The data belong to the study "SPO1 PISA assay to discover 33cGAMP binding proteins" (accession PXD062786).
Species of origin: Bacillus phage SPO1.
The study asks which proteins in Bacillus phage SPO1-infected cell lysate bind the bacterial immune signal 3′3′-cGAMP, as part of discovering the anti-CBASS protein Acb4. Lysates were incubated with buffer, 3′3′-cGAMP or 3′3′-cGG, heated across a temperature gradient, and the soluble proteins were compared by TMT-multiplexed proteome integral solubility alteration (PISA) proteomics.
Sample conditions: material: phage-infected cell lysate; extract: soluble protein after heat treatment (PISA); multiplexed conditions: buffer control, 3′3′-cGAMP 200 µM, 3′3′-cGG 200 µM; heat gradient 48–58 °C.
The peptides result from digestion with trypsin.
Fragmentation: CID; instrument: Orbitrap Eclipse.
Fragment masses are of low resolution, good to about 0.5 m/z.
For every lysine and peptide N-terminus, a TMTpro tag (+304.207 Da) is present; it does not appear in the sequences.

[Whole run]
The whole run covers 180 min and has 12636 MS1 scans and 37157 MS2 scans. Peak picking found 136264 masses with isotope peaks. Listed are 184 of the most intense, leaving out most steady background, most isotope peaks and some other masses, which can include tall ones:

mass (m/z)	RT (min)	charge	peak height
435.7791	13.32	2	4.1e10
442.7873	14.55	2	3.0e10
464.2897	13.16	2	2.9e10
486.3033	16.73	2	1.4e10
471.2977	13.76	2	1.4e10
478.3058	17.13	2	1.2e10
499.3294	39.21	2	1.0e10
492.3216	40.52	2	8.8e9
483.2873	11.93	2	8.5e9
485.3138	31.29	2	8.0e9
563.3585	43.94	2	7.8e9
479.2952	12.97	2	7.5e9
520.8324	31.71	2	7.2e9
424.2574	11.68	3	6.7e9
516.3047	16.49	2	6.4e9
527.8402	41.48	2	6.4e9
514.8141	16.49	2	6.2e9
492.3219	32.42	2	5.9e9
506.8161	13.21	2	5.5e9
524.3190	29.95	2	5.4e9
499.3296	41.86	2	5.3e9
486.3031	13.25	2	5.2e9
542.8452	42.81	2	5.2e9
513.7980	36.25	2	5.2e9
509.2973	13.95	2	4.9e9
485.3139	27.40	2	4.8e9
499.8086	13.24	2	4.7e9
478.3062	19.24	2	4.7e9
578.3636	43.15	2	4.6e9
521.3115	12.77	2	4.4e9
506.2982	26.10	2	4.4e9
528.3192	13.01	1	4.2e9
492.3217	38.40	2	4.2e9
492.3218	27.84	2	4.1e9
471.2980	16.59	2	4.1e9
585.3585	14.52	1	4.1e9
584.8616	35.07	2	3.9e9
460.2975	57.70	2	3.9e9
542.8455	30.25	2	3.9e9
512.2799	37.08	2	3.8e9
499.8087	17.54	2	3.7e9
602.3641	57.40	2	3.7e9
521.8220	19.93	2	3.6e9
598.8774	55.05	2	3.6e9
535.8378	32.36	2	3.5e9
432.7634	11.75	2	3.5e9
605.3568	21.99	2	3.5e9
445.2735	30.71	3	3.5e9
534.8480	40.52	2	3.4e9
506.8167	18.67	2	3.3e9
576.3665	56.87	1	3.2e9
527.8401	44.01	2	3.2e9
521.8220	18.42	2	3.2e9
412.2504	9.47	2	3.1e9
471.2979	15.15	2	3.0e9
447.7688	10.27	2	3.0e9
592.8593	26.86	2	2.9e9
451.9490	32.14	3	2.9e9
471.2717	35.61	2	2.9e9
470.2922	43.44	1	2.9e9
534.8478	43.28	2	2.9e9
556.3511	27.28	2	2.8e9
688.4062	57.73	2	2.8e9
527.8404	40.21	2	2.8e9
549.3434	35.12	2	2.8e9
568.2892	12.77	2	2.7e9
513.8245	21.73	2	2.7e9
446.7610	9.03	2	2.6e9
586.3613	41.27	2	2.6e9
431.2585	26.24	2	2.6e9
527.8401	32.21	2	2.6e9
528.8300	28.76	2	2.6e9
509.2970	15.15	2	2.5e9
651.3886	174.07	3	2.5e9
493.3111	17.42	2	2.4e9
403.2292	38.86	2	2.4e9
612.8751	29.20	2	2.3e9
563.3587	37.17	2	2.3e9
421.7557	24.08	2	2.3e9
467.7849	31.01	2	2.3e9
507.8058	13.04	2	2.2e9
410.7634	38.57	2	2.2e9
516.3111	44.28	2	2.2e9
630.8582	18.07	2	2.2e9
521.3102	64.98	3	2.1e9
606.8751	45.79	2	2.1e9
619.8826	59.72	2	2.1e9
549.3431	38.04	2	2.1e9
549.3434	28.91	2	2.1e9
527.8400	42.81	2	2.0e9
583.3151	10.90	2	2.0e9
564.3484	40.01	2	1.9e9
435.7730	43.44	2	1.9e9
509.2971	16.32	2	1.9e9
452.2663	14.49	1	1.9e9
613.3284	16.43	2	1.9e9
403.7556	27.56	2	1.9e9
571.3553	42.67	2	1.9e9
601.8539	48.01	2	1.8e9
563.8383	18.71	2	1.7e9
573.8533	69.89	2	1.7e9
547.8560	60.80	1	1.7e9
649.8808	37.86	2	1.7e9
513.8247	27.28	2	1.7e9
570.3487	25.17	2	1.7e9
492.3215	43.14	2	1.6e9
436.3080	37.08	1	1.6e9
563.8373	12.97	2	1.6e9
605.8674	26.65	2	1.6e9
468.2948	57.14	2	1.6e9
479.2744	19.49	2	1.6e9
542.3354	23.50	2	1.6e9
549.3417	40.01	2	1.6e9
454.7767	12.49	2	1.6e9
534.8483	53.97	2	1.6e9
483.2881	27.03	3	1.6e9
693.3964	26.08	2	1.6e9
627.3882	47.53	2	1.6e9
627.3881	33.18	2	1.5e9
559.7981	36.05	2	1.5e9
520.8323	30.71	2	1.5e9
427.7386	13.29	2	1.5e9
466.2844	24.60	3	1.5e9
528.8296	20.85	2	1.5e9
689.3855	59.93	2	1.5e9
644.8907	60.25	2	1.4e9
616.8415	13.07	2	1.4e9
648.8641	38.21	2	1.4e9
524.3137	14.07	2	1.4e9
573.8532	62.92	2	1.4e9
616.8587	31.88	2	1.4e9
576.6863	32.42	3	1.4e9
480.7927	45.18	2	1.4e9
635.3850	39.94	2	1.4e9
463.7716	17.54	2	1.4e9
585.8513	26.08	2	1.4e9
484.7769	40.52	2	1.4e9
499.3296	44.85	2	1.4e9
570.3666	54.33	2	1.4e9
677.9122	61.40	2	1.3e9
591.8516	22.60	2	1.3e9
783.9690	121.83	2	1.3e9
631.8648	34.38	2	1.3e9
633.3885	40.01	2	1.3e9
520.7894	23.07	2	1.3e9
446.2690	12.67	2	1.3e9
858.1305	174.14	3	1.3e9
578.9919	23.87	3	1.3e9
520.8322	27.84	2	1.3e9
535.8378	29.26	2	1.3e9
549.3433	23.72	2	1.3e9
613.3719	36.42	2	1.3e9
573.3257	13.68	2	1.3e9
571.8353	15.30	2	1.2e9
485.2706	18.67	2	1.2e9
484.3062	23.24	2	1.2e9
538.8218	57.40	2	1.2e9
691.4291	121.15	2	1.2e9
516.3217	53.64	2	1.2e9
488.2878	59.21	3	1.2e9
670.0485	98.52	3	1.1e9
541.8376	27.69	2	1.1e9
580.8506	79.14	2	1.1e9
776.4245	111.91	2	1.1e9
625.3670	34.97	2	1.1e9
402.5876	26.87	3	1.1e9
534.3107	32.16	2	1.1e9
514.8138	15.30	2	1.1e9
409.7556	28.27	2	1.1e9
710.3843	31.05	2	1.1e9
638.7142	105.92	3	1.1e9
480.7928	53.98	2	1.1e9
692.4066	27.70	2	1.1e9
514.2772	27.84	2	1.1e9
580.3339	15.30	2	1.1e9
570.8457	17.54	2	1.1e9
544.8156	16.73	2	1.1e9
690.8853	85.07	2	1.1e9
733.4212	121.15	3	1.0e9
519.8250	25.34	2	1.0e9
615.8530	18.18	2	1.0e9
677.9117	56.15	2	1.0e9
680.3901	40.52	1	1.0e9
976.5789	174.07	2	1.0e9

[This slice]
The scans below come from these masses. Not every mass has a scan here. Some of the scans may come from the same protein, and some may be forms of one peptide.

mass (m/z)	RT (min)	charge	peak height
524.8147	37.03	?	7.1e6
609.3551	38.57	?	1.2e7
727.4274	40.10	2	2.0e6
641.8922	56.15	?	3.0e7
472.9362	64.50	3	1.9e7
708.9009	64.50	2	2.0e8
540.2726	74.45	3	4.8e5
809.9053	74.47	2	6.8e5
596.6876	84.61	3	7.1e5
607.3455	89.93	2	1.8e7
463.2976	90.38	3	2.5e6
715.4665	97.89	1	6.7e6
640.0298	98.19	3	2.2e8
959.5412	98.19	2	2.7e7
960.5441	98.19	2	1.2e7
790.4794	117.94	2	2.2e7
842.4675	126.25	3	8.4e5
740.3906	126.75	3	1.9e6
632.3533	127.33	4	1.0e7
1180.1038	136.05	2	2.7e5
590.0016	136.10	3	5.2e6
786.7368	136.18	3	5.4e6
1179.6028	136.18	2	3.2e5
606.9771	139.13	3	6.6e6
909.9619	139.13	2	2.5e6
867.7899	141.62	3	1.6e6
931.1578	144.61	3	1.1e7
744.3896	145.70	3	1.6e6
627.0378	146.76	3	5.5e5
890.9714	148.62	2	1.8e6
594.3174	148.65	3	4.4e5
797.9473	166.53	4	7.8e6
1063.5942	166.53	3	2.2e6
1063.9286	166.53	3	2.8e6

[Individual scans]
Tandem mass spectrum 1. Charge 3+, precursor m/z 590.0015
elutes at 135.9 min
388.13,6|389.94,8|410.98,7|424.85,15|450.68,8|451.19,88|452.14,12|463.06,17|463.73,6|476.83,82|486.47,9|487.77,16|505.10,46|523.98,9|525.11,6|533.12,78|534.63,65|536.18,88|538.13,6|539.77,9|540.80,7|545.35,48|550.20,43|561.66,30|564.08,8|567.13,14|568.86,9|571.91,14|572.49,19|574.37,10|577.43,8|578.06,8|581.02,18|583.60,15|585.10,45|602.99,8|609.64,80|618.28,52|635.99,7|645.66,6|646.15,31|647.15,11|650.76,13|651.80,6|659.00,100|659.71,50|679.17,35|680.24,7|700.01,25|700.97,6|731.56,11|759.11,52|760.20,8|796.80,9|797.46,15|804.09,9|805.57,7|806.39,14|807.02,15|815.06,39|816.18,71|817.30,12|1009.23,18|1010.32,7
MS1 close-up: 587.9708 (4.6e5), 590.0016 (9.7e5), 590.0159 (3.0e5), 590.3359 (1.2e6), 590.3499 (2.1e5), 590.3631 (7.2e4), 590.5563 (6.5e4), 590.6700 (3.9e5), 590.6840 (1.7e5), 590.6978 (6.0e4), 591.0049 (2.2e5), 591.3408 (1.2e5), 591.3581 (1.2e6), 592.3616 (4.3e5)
Likeliest peptide: LDILGHDDPTVIR (near certain)
Assigned peaks:
476.83  y8++ or b6++
533.12  b2
816.18  b5
534.63  b7++
618.28  y11++ or a3
759.11  b4
505.10  y9++ or a2
585.10  y5
815.06  y7
646.15  b3
561.66  y10++
700.01  y6
1009.23  y9
797.46  b12++
567.13  y5-H2O
817.30  b5 isotope
647.15  b3 isotope
389.94  a1
760.20  b4 isotope
1010.32  y9 isotope
700.97  y6 isotope

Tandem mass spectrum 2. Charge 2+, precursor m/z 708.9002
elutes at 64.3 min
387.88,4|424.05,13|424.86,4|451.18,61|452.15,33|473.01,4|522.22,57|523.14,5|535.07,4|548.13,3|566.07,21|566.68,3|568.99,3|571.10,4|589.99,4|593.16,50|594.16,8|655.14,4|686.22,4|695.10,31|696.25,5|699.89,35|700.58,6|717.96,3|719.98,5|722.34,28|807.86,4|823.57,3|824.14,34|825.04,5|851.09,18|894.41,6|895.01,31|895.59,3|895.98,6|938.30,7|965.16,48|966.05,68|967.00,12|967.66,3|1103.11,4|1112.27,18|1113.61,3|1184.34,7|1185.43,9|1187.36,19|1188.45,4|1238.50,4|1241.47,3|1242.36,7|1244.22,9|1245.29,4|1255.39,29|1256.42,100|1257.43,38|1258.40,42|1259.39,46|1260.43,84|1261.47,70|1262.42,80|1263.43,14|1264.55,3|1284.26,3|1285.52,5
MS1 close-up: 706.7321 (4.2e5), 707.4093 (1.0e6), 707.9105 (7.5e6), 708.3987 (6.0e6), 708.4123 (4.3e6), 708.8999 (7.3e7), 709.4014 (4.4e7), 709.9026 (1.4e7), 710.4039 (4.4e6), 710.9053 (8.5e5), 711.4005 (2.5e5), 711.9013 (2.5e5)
Likeliest peptide: FNEEAAK (near certain)
Assigned peaks:
966.05  b6
451.18  y1
522.22  y2
593.16  y3
965.16  y6
699.89  precursor-H2O++
824.14  b4
695.10  b3
895.01  b5
722.34  y4
566.07  b2
851.09  y5
424.05  a1
967.00  b6 isotope
594.16  y3 isotope
938.30  a6
523.14  y2 isotope
825.04  b4 isotope
696.25  b3 isotope
548.13  b2-H2O

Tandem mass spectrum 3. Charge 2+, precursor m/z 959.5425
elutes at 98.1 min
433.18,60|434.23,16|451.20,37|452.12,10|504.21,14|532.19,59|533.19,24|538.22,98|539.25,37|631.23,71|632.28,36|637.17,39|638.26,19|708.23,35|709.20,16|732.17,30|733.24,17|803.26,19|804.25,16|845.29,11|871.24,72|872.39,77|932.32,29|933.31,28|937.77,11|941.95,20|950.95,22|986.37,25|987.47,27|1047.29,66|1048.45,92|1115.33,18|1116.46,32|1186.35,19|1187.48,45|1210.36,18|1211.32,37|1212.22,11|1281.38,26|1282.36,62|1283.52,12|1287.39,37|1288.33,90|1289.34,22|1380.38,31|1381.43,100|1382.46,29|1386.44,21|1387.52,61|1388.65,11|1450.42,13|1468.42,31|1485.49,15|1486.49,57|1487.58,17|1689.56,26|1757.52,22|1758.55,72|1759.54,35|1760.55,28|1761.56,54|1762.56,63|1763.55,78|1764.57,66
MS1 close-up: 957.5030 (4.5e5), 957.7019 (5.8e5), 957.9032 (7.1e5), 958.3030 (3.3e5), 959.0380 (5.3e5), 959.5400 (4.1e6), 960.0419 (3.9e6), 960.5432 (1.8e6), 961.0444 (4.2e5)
Likeliest peptide: QVVTAEDYAVSK (near certain)
Assigned peaks:
538.22  y2
871.24  y5
631.23  b3
1047.29  b7
433.18  b1
532.19  b2
637.17  y3
451.20  y1
539.25  y2 isotope
1287.39  y9
632.28  b3 isotope
708.23  y4
1380.38  b10
732.17  b4
932.32  b6
1281.38  b9
986.37  y6
533.19  b2 isotope
1386.44  y10
803.26  b5
638.26  y3 isotope
1186.35  y8
1115.33  y7
1210.36  b8
733.24  b4 isotope
709.20  y4 isotope
434.23  b1 isotope
1485.49  y11
504.21  a2
452.12  y1 isotope

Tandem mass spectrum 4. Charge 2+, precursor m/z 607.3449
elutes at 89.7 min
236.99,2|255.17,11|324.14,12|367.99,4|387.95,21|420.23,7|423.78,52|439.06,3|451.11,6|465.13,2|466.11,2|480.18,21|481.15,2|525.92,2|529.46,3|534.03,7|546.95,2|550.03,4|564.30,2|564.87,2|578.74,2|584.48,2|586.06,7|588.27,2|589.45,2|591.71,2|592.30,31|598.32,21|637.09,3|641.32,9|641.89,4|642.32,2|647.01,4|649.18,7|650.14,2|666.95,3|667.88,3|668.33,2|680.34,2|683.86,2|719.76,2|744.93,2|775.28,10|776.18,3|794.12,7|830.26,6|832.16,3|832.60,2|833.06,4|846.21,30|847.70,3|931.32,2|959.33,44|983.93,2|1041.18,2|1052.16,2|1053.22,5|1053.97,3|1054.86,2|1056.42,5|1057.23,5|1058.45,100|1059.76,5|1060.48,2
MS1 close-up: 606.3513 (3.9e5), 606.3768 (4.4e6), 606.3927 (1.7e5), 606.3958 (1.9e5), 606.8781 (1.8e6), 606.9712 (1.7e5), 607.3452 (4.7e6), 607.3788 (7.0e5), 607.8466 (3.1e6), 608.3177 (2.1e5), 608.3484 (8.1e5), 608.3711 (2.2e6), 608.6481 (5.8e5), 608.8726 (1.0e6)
Likeliest peptide: DNLQALVH (near certain)
Assigned peaks:
1058.45  b7
959.33  b6
846.21  b5
598.32  precursor-H2O++
255.17  y2
775.28  b4
794.12  y7
420.23  b1
534.03  b2
647.01  b3
367.99  y3
550.03  y5-NH3
776.18  b4 isotope
439.06  y4

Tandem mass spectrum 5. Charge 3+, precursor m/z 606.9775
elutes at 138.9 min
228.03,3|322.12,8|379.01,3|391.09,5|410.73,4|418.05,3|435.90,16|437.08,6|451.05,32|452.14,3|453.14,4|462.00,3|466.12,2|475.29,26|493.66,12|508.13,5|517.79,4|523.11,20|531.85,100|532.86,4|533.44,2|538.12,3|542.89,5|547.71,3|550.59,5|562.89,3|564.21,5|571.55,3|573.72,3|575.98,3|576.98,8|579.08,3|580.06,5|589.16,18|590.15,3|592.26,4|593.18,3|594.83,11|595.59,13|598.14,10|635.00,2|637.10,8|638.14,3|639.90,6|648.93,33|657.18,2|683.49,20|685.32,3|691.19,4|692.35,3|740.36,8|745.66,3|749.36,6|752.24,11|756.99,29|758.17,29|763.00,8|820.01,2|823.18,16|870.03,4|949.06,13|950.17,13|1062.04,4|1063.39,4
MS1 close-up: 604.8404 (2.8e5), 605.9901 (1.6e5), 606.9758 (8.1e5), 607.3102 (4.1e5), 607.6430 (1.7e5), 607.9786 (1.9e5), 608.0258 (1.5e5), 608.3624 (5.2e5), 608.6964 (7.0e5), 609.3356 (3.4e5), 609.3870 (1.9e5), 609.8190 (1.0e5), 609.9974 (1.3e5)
Likeliest peptide: LSGEEEIFSSNFR (near certain)
Assigned peaks:
531.85  b7++
648.93  b9++
756.99  y6
475.29  b6++
523.11  y4
823.18  b12++
435.90  y3
949.06  b6
740.36  b11-H2O++
437.08  y3 isotope
870.03  y7
691.19  b4
379.01  y6++
418.05  b1

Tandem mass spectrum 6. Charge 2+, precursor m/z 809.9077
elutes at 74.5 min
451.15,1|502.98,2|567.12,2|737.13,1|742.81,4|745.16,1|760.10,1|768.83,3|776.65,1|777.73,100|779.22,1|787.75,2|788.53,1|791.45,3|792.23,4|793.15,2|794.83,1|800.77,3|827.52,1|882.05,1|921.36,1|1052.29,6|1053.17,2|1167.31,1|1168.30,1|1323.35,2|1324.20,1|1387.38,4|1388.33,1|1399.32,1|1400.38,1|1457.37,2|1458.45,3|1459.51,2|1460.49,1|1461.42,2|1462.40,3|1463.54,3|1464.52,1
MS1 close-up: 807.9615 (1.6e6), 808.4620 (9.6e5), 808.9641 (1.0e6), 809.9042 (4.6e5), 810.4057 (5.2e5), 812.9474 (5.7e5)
Likeliest peptide: M(+15.99)DAVLAYSTDGR (very likely)
Assigned peaks:
1052.29  y10
1387.38  b10
800.77  precursor-H2O++
567.12  b2
1053.17  y10 isotope
1388.33  b10 isotope

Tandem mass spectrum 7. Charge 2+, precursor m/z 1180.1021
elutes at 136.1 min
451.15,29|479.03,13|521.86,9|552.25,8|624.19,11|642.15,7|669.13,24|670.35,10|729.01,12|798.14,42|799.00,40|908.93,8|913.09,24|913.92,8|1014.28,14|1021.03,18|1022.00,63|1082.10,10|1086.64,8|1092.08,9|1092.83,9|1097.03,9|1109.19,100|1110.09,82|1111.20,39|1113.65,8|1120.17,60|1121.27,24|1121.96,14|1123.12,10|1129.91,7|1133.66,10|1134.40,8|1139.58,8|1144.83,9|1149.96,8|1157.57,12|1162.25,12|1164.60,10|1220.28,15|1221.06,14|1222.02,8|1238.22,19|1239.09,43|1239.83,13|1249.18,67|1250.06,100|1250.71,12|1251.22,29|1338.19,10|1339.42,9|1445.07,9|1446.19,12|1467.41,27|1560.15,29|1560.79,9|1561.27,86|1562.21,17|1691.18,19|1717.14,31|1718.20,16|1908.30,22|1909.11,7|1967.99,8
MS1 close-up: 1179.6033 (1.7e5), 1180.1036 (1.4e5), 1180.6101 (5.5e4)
Likeliest peptide: SSYSYEVEPVDEFAK isolated at M+1 (near certain)
Assigned peaks:
1109.19  y7
1110.09  y7 isotope
1249.18  b8
1120.17  b7
798.14  y4
451.15  y1
1121.27  b7 isotope
913.09  y5
669.13  y3
1238.22  y8
1021.03  b6
1220.28  y8-H2O
479.03  b2
729.01  b4
624.19  b3-H2O
913.92  y5 isotope
642.15  b3

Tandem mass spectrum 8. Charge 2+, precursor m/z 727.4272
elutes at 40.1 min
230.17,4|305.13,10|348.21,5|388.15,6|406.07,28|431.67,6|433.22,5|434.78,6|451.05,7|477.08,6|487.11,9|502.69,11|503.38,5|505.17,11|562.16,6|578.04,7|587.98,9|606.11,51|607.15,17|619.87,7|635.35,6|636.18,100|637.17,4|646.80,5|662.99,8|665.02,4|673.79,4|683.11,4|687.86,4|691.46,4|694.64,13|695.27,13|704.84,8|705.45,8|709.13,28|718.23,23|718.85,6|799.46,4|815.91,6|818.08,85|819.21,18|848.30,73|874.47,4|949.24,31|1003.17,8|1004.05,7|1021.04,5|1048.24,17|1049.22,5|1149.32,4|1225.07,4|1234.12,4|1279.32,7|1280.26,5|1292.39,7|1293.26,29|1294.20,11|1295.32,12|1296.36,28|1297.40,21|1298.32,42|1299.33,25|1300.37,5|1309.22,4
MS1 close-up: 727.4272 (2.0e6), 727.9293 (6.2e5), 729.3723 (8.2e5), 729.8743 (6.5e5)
Likeliest peptide: TVTPDGQK (very likely)
Assigned peaks:
636.18  y3
818.08  b5
848.30  y5
606.11  b3
949.24  y6
406.07  b1
718.23  precursor-H2O++
819.21  b5 isotope
1048.24  y7
607.15  b3 isotope
505.17  b2
487.11  b2-H2O
587.98  b3-H2O
1003.17  b7
578.04  a3
451.05  y1
1004.05  b7 isotope
562.16  y2-NH3
477.08  a2
433.22  y1-H2O
1049.22  y7 isotope
637.17  y3 isotope

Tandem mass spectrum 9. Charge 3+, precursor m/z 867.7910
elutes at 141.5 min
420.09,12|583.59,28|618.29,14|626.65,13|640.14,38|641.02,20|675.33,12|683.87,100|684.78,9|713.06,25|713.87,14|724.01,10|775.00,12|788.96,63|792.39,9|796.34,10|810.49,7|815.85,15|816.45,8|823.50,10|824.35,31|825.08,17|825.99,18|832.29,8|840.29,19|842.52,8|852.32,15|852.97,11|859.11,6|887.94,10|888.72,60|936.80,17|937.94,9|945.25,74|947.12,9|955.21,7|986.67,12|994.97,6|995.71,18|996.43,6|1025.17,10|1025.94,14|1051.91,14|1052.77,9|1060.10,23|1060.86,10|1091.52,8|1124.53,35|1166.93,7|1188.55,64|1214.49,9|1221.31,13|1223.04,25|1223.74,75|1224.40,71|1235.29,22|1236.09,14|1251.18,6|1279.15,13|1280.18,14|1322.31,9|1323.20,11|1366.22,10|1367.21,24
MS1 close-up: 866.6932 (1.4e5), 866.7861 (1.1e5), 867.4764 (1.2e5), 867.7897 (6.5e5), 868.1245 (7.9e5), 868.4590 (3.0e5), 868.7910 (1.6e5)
Likeliest peptide: DRYEAIGGISPLAQITEQQAH (near certain)
Assigned peaks:
683.87  b10++
1223.74  b20++
945.25  b15++
1188.55  b19++
788.96  b12++
888.72  b14++
640.14  b9++
1124.53  b18++
824.35  b13++
583.59  b8++
713.06  y6
1060.10  b17++
1235.29  y11
995.71  b16++
825.99  y7
713.87  y6 isotope
618.29  y11++
420.09  b1
1025.17  y9
1322.31  y12
1214.49  b20-H2O++
1091.52  y20++
832.29  y16++

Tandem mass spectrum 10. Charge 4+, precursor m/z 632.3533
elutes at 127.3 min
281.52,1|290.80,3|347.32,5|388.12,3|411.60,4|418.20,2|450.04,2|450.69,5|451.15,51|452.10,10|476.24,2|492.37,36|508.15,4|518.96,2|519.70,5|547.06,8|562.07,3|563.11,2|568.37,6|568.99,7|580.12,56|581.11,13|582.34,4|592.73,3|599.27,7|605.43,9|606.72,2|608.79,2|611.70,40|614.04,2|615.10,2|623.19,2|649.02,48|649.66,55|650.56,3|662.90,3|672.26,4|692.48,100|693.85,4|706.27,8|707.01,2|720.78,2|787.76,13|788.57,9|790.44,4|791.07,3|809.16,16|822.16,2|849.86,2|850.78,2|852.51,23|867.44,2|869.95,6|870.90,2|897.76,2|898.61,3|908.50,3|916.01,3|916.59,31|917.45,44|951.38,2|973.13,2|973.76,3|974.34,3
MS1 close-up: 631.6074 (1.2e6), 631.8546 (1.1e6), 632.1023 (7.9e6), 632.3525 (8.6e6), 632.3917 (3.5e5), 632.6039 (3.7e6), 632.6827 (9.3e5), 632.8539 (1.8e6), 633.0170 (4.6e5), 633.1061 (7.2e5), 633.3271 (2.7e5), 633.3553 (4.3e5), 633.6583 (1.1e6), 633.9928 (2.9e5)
Likeliest peptide: FVKPEDSYEELEK isolated at M+1 (near certain)
Assigned peaks:
580.12  y2
451.15  y1
917.45  b10++
492.37  b3++
852.51  b9++
581.11  y2 isotope
787.76  b8++
605.43  b5++
706.27  b7++
662.90  b6++

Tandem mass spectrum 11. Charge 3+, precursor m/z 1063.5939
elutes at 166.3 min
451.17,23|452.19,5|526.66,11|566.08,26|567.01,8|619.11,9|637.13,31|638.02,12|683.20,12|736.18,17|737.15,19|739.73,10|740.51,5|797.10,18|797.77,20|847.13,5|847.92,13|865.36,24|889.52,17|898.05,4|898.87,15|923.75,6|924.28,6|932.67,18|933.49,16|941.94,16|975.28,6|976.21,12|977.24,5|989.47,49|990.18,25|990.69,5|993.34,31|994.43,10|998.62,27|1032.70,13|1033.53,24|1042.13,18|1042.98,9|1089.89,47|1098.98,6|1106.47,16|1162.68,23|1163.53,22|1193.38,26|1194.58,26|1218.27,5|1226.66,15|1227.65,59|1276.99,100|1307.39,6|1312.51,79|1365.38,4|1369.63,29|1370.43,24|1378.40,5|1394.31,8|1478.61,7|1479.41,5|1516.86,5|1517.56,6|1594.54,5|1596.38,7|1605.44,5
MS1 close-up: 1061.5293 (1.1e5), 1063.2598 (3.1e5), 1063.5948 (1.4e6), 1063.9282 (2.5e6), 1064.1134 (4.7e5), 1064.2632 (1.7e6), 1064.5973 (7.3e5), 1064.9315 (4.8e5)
Likeliest peptide: KAEDALEIDTTSLSIQEVADK (near certain)
Assigned peaks:
1276.99  b18++
1312.51  b19++
1227.65  b17++
989.47  b13-H2O++
1089.89  b15-H2O++ or b15-NH3++
993.34  y6
637.13  y3
1369.63  b20++
998.62  b13++
1193.38  y8
566.08  y2
865.36  y5
1033.53  y16++
1162.68  b16++
451.17  y1
737.15  b1
797.10  b9++
1042.13  b14++
889.52  b11-H2O++
736.18  y4
941.94  b12++
1106.47  y7
898.87  b11++
1226.66  y20++
847.92  b10++
976.21  y6-NH3
638.02  y3 isotope
683.20  b7++
526.66  b4++
994.43  y6 isotope
739.73  b8++
619.11  y3-H2O or b6++
567.01  y2 isotope
1478.61  b8
975.28  y6-H2O
977.24  y6-NH3 isotope
452.19  y1 isotope
1365.38  b7

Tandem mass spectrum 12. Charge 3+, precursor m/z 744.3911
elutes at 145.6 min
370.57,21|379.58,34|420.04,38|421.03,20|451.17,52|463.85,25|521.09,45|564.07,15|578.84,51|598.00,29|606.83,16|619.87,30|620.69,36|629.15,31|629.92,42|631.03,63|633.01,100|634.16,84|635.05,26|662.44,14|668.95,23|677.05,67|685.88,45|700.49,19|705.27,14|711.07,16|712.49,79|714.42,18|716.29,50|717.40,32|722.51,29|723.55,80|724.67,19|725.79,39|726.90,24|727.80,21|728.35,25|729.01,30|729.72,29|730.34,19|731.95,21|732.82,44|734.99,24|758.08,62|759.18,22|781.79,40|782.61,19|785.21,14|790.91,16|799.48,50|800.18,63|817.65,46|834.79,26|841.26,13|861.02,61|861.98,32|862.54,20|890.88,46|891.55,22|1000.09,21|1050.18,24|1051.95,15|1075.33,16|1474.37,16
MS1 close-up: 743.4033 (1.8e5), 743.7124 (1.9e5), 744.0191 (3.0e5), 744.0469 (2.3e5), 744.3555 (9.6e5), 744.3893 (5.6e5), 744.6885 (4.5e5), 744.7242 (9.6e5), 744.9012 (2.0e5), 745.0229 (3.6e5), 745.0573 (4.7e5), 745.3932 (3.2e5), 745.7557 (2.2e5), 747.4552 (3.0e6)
Likeliest peptide: HTSQPADDTLDIPTFLR (near certain)
Assigned peaks:
633.01  y5
800.18  b12++
758.08  b4
861.02  y7
578.84  b8++
685.88  b10++
521.09  b7++
629.92  b3
379.58  b4++
861.98  y7 isotope
629.15  b9++
759.18  b4 isotope
1075.33  y9

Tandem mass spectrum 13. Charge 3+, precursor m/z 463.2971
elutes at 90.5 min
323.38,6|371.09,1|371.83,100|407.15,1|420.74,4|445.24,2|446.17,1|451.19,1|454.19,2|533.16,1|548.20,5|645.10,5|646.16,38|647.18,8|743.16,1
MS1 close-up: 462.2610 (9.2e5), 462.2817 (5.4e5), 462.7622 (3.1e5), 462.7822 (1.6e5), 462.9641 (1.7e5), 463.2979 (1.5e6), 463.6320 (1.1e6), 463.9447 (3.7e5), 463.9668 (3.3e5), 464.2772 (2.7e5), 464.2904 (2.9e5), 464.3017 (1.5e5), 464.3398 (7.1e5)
Likeliest peptide: EVLPPPK (near certain)
Assigned peaks:
371.83  y4++
646.16  b3
647.18  b3 isotope
645.10  y3
548.20  y2
420.74  b5++

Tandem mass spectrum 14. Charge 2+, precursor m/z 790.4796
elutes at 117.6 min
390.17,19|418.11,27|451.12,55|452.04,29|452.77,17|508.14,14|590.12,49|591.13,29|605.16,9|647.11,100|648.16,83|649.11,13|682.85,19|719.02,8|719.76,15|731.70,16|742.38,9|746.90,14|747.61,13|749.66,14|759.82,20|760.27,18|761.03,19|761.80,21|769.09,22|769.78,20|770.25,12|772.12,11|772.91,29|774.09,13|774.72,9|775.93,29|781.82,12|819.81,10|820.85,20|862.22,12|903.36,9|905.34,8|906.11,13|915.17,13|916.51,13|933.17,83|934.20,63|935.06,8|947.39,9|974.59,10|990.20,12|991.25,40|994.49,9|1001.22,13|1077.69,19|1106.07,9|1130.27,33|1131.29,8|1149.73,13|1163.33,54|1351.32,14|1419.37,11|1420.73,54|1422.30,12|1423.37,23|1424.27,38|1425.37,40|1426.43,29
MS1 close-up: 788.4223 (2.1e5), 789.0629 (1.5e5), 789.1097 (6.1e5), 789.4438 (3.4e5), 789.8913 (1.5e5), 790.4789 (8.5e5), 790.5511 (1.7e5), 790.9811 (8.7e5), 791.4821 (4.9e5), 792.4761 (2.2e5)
Likeliest peptide: IGDETLPVK (near certain)
Assigned peaks:
647.11  y3
933.17  b6
934.20  b6 isotope
451.12  y1
590.12  b3
418.11  b1
390.17  a1
760.27  y4
719.02  b4

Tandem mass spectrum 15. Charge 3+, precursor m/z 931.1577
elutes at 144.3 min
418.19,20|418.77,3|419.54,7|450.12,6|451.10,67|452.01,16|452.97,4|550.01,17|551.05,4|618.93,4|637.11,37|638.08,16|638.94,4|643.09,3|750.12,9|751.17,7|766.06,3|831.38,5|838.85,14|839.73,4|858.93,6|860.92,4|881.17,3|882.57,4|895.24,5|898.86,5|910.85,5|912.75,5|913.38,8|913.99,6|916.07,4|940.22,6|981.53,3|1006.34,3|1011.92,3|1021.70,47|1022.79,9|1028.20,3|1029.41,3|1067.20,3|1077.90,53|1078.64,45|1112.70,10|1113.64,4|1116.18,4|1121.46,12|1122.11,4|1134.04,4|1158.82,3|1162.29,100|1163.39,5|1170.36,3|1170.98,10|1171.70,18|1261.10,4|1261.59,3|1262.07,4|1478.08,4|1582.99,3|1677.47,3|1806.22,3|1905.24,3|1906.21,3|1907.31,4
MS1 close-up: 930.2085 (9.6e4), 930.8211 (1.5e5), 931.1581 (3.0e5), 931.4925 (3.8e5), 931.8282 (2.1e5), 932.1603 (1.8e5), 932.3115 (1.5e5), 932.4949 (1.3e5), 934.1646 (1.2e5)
Likeliest peptide: LPQTDYPAASEQASDYISVK (near certain)
Assigned peaks:
451.10  y1
1077.90  b17++
1021.70  b16++
637.11  y3
418.19  b1
550.01  y2
452.01  y1 isotope
638.08  y3 isotope
838.85  b13++
1121.46  b18++
1112.70  b18-H2O++
1170.98  b19++
750.12  y4
913.38  y5
551.05  y2 isotope
643.09  b3
1261.59  b9
766.06  y11++

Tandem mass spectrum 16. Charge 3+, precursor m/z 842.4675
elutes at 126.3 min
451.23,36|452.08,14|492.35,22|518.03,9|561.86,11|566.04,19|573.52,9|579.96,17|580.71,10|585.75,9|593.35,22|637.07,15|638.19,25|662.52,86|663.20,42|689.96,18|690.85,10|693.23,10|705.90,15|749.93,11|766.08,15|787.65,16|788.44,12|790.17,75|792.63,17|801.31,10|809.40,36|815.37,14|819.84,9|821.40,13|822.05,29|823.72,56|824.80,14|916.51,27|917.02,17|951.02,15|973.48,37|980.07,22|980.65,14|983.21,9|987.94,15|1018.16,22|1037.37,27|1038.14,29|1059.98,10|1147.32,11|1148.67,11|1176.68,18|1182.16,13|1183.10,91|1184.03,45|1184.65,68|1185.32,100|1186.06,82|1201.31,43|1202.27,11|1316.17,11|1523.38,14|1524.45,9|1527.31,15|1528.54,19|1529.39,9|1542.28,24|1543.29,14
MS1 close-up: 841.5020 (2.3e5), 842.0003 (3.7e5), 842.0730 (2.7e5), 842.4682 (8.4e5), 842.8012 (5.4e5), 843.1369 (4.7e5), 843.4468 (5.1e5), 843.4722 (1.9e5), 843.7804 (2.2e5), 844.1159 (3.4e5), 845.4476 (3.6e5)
Likeliest peptide: FVKPEDSYEELEK (near certain)
Assigned peaks:
662.52  b6++
1201.31  y7
973.48  b11++
451.23  y1
822.05  y4
1038.14  b12++
1037.37  y12++
1542.28  y10
492.35  b3++
917.02  b10++
579.96  y2
787.65  b8++
987.94  y11++
1543.29  y10 isotope
1202.27  y7 isotope
1316.17  y8
693.23  y3
983.21  b3

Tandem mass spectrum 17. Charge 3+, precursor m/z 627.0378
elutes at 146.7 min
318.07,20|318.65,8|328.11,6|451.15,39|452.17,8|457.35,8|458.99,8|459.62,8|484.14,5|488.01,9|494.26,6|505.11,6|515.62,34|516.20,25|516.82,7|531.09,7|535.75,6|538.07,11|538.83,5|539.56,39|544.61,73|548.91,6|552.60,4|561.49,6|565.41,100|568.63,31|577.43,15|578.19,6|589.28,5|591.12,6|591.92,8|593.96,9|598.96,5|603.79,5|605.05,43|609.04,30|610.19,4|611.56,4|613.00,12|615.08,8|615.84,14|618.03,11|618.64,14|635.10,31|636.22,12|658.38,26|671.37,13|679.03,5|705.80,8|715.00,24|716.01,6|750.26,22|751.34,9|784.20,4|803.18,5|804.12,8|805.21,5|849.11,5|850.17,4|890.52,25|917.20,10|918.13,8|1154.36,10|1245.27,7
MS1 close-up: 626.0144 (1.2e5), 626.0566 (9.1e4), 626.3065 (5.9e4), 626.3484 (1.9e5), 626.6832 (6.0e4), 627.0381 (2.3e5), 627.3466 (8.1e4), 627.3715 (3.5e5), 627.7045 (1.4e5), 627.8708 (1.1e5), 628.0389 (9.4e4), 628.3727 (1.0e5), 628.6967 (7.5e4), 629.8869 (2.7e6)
Likeliest peptide: EELGAIIVDPSK (near certain)
Assigned peaks:
565.41  b8++
451.15  y1
515.62  b7++
635.10  y3
750.26  y4
318.07  y3++
671.37  b10++
636.22  y3 isotope
618.03  y3-NH3
538.07  y2
917.20  b6
751.34  y4 isotope
452.17  y1 isotope
705.80  b11-H2O++
804.12  b5
458.99  b6++
805.21  b5 isotope
849.11  y5

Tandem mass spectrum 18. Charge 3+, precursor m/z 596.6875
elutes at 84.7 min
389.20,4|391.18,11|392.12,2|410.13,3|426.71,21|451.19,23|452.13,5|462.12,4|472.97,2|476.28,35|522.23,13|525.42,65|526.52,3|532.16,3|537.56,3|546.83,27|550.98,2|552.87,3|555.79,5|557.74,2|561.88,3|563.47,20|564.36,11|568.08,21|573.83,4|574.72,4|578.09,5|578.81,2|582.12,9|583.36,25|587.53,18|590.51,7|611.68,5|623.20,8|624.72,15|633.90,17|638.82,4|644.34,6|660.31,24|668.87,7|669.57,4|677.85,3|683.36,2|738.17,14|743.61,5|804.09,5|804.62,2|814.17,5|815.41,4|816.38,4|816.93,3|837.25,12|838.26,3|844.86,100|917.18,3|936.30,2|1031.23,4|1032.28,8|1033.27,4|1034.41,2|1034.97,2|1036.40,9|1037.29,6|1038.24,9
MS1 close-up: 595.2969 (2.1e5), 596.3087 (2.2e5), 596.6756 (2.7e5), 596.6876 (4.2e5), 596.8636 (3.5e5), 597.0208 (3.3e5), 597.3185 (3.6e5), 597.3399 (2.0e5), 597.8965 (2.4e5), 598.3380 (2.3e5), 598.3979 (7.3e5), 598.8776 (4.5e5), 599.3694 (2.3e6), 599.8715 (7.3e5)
Likeliest peptide: EPIHAVVDTAK (near certain)
Assigned peaks:
525.42  b7++
476.28  b6++
583.36  b8++
660.31  b10-H2O++
451.19  y1
426.71  b5++
633.90  b9++
624.72  b9-H2O++
738.17  y4
522.23  y2
837.25  y5
391.18  b4++
623.20  y3
644.34  b3
452.13  y1 isotope
838.26  y5 isotope
677.85  y10++
936.30  y6

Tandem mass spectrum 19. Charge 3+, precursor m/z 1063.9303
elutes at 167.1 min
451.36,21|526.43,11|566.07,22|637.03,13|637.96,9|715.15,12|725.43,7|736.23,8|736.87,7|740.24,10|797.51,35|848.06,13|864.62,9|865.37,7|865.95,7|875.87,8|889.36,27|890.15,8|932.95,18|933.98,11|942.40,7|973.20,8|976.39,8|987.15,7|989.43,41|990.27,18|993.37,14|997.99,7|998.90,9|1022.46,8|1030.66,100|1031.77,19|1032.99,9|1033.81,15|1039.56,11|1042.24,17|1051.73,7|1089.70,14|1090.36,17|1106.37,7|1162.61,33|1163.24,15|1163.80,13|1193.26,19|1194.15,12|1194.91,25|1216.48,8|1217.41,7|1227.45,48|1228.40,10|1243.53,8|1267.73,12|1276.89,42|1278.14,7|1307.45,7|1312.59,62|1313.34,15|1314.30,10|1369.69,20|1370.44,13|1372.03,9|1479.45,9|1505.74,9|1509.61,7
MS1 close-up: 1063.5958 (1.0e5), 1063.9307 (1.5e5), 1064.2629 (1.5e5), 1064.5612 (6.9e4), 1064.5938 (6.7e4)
Likeliest peptide: KAEDALEIDTTSLSIQEVADK isolated at M+1 (near certain)
Assigned peaks:
1312.59  b19++
1227.45  b17++
1276.89  b18++
989.43  b13-H2O++
797.51  b9++
1162.61  b16++
889.36  b11-H2O++
566.07  y2
451.36  y1
1369.69  b20++
1193.26  y8
932.95  b12-H2O++
1042.24  b14++
993.37  y6
848.06  b10++
637.03  y3
1194.15  y8 isotope
1267.73  b18-H2O++
998.90  b13++
976.39  y6-NH3
736.23  y4
942.40  b12++
865.37  y5

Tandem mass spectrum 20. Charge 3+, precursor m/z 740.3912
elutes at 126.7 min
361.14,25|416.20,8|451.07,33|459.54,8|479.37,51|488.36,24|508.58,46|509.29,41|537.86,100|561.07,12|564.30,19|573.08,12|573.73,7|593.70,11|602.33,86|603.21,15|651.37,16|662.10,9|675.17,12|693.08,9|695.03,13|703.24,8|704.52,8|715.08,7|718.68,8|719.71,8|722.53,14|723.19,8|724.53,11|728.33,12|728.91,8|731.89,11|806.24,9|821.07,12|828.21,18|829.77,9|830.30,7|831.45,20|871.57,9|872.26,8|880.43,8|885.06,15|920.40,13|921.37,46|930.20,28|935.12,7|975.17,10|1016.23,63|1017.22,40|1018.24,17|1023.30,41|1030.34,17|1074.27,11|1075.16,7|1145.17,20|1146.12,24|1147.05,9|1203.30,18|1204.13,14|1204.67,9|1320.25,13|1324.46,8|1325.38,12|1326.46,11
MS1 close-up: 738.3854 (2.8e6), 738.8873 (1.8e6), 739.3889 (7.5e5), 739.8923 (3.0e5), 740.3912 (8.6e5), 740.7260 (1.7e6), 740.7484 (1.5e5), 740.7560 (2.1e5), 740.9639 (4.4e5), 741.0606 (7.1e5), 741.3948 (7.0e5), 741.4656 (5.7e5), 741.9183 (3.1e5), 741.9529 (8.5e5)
Likeliest peptide: VLDAQSGVEPQTETVWR (near certain)
Assigned peaks:
537.86  b8++
602.33  b9++
1016.23  y8
508.58  y8++
1023.30  b16++
1017.22  y8 isotope
930.20  b15++
361.14  y2
1145.17  y9
1203.30  b9
651.37  y11++
1204.13  b9 isotope
695.03  y12++
675.17  a4
561.07  y4
573.08  y9++
1074.27  b8
975.17  b7
829.77  b13++
880.43  b14++
703.24  b4
1075.16  b8 isotope
715.08  b11++

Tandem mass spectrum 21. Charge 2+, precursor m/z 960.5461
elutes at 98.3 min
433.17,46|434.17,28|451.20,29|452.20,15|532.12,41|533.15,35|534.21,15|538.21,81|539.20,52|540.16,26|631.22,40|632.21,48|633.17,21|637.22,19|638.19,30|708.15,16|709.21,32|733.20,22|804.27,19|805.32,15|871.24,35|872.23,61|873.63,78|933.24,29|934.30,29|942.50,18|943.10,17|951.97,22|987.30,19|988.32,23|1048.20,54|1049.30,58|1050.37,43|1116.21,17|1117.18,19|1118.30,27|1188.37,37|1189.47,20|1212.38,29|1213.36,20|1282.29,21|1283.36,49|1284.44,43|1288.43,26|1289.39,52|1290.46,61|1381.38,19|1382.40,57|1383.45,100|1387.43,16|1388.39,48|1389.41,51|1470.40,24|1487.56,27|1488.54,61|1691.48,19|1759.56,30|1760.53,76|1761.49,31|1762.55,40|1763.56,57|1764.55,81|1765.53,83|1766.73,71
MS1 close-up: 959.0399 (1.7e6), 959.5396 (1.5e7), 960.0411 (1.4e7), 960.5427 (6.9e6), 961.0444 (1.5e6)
Likeliest peptide: Q(+0.98)VVTAEDYAVSK isolated at M+1 (toss-up) or QVVTAEDYAVSK isolated at M+2 (long shot)
The 1 Da shift has two readings: isotope or deamidation.
Assigned peaks (top candidate):
538.21  y2
632.21  b3
433.17  y1-H2O
871.24  y5
451.20  y1
933.24  b6
733.20  b4
633.17  b3 isotope
1282.29  b9
1381.38  b10
637.22  y3
804.27  b5
708.15  y4

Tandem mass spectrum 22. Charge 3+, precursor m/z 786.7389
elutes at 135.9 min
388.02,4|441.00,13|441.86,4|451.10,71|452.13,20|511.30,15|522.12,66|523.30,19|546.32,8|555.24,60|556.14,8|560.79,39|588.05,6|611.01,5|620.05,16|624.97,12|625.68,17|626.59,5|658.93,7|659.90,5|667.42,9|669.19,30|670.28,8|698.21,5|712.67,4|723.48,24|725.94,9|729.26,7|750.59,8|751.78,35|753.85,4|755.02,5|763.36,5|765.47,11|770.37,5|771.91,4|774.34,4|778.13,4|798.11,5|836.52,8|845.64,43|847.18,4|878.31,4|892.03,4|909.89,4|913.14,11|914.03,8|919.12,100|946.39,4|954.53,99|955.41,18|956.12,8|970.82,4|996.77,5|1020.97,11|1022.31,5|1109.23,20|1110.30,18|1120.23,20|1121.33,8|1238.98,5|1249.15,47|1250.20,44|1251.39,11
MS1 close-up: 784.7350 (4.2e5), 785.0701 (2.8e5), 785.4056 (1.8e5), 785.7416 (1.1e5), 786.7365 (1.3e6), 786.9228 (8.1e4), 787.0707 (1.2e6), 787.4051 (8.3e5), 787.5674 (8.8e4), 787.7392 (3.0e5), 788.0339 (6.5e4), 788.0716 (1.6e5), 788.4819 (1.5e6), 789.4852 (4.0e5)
Likeliest peptide: SSYSYEVEPVDEFAK (near certain)
Assigned peaks:
919.12  b13++
954.53  b14++
451.10  y1
522.12  y2
555.24  y7++
1249.15  b8
1250.20  b8 isotope
845.64  b12++
560.79  b7++
669.19  y3
723.48  b10++
1120.23  b7
452.13  y1 isotope
1109.23  y7
523.30  y2 isotope
625.68  b8++
620.05  y8++
913.14  y5
1121.33  b7 isotope
670.28  y3 isotope
729.26  b4
798.11  y4
892.03  b5

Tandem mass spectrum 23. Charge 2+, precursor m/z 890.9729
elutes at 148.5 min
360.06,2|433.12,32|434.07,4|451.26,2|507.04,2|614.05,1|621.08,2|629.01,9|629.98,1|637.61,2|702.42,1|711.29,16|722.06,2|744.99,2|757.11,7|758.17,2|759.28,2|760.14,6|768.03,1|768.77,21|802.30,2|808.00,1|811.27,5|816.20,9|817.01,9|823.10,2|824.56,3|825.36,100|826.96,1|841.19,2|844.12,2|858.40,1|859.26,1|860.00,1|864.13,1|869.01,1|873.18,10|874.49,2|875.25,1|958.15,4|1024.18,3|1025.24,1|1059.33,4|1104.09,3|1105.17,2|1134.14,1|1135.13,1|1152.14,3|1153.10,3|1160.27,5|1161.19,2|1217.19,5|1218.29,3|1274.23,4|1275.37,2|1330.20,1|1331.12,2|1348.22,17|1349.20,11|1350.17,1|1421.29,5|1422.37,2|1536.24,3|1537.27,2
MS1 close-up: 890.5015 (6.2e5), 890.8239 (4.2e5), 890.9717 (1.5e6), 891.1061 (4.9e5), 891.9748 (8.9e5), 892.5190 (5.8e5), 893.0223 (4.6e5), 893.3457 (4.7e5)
Likeliest peptide: QPVQSNTTNFDIL (near certain)
Assigned peaks:
433.12  b1
1348.22  y12
1349.20  y12 isotope
629.01  b3
816.20  a5
757.11  b4
1160.27  b8
1421.29  b10
1274.23  b9
1059.33  b7
434.07  b1 isotope
958.15  b6
1024.18  y9
1152.14  y10
1153.10  y10 isotope
1275.37  b9 isotope
823.10  y7
507.04  y4
844.12  b5
1422.37  b10 isotope
722.06  y6
758.17  b4 isotope
1161.19  b8 isotope
1025.24  y9 isotope
629.98  b3 isotope

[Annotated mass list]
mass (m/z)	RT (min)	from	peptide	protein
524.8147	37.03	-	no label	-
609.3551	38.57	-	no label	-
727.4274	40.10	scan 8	TVTPDGQK	-
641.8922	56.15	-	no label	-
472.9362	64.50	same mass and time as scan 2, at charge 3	FNEEAAK	-
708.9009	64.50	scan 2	FNEEAAK	-
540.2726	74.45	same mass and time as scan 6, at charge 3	M(+15.99)DAVLAYSTDGR	-
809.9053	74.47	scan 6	M(+15.99)DAVLAYSTDGR	-
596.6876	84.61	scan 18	EPIHAVVDTAK	-
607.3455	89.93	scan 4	DNLQALVH	Gp32.6 (B6V2K3)
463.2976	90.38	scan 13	EVLPPPK	Gp32.6 (B6V2K3)
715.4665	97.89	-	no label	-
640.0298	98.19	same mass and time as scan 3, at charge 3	QVVTAEDYAVSK	-
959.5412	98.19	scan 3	QVVTAEDYAVSK	-
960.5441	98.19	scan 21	Q(+0.98)VVTAEDYAVSK isolated at M+1 (uncertain)	-
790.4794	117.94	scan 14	IGDETLPVK	-
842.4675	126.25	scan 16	FVKPEDSYEELEK	-
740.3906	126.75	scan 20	VLDAQSGVEPQTETVWR	-
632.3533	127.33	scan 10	FVKPEDSYEELEK isolated at M+1	-
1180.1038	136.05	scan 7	SSYSYEVEPVDEFAK isolated at M+1	Gp32.6 (B6V2K3)
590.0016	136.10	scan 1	LDILGHDDPTVIR	-
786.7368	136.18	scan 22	SSYSYEVEPVDEFAK	Gp32.6 (B6V2K3)
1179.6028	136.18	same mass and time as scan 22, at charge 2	SSYSYEVEPVDEFAK	Gp32.6 (B6V2K3)
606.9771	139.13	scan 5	LSGEEEIFSSNFR	-
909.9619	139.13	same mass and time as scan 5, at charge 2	LSGEEEIFSSNFR	-
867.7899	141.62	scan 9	DRYEAIGGISPLAQITEQQAH	-
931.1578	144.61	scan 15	LPQTDYPAASEQASDYISVK	-
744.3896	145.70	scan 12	HTSQPADDTLDIPTFLR	-
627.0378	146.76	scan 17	EELGAIIVDPSK	-
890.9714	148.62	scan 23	QPVQSNTTNFDIL	-
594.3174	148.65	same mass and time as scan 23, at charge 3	QPVQSNTTNFDIL	-
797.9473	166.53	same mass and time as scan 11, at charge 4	KAEDALEIDTTSLSIQEVADK	-
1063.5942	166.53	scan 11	KAEDALEIDTTSLSIQEVADK	-
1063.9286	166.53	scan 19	KAEDALEIDTTSLSIQEVADK isolated at M+1	-

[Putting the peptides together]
- Scans 4, 7, 13 and 22: 3 peptides of Gp32.6 (32.6, B6V2K3). These scans cover residues 2-16 and 163-177 of its 194 residues.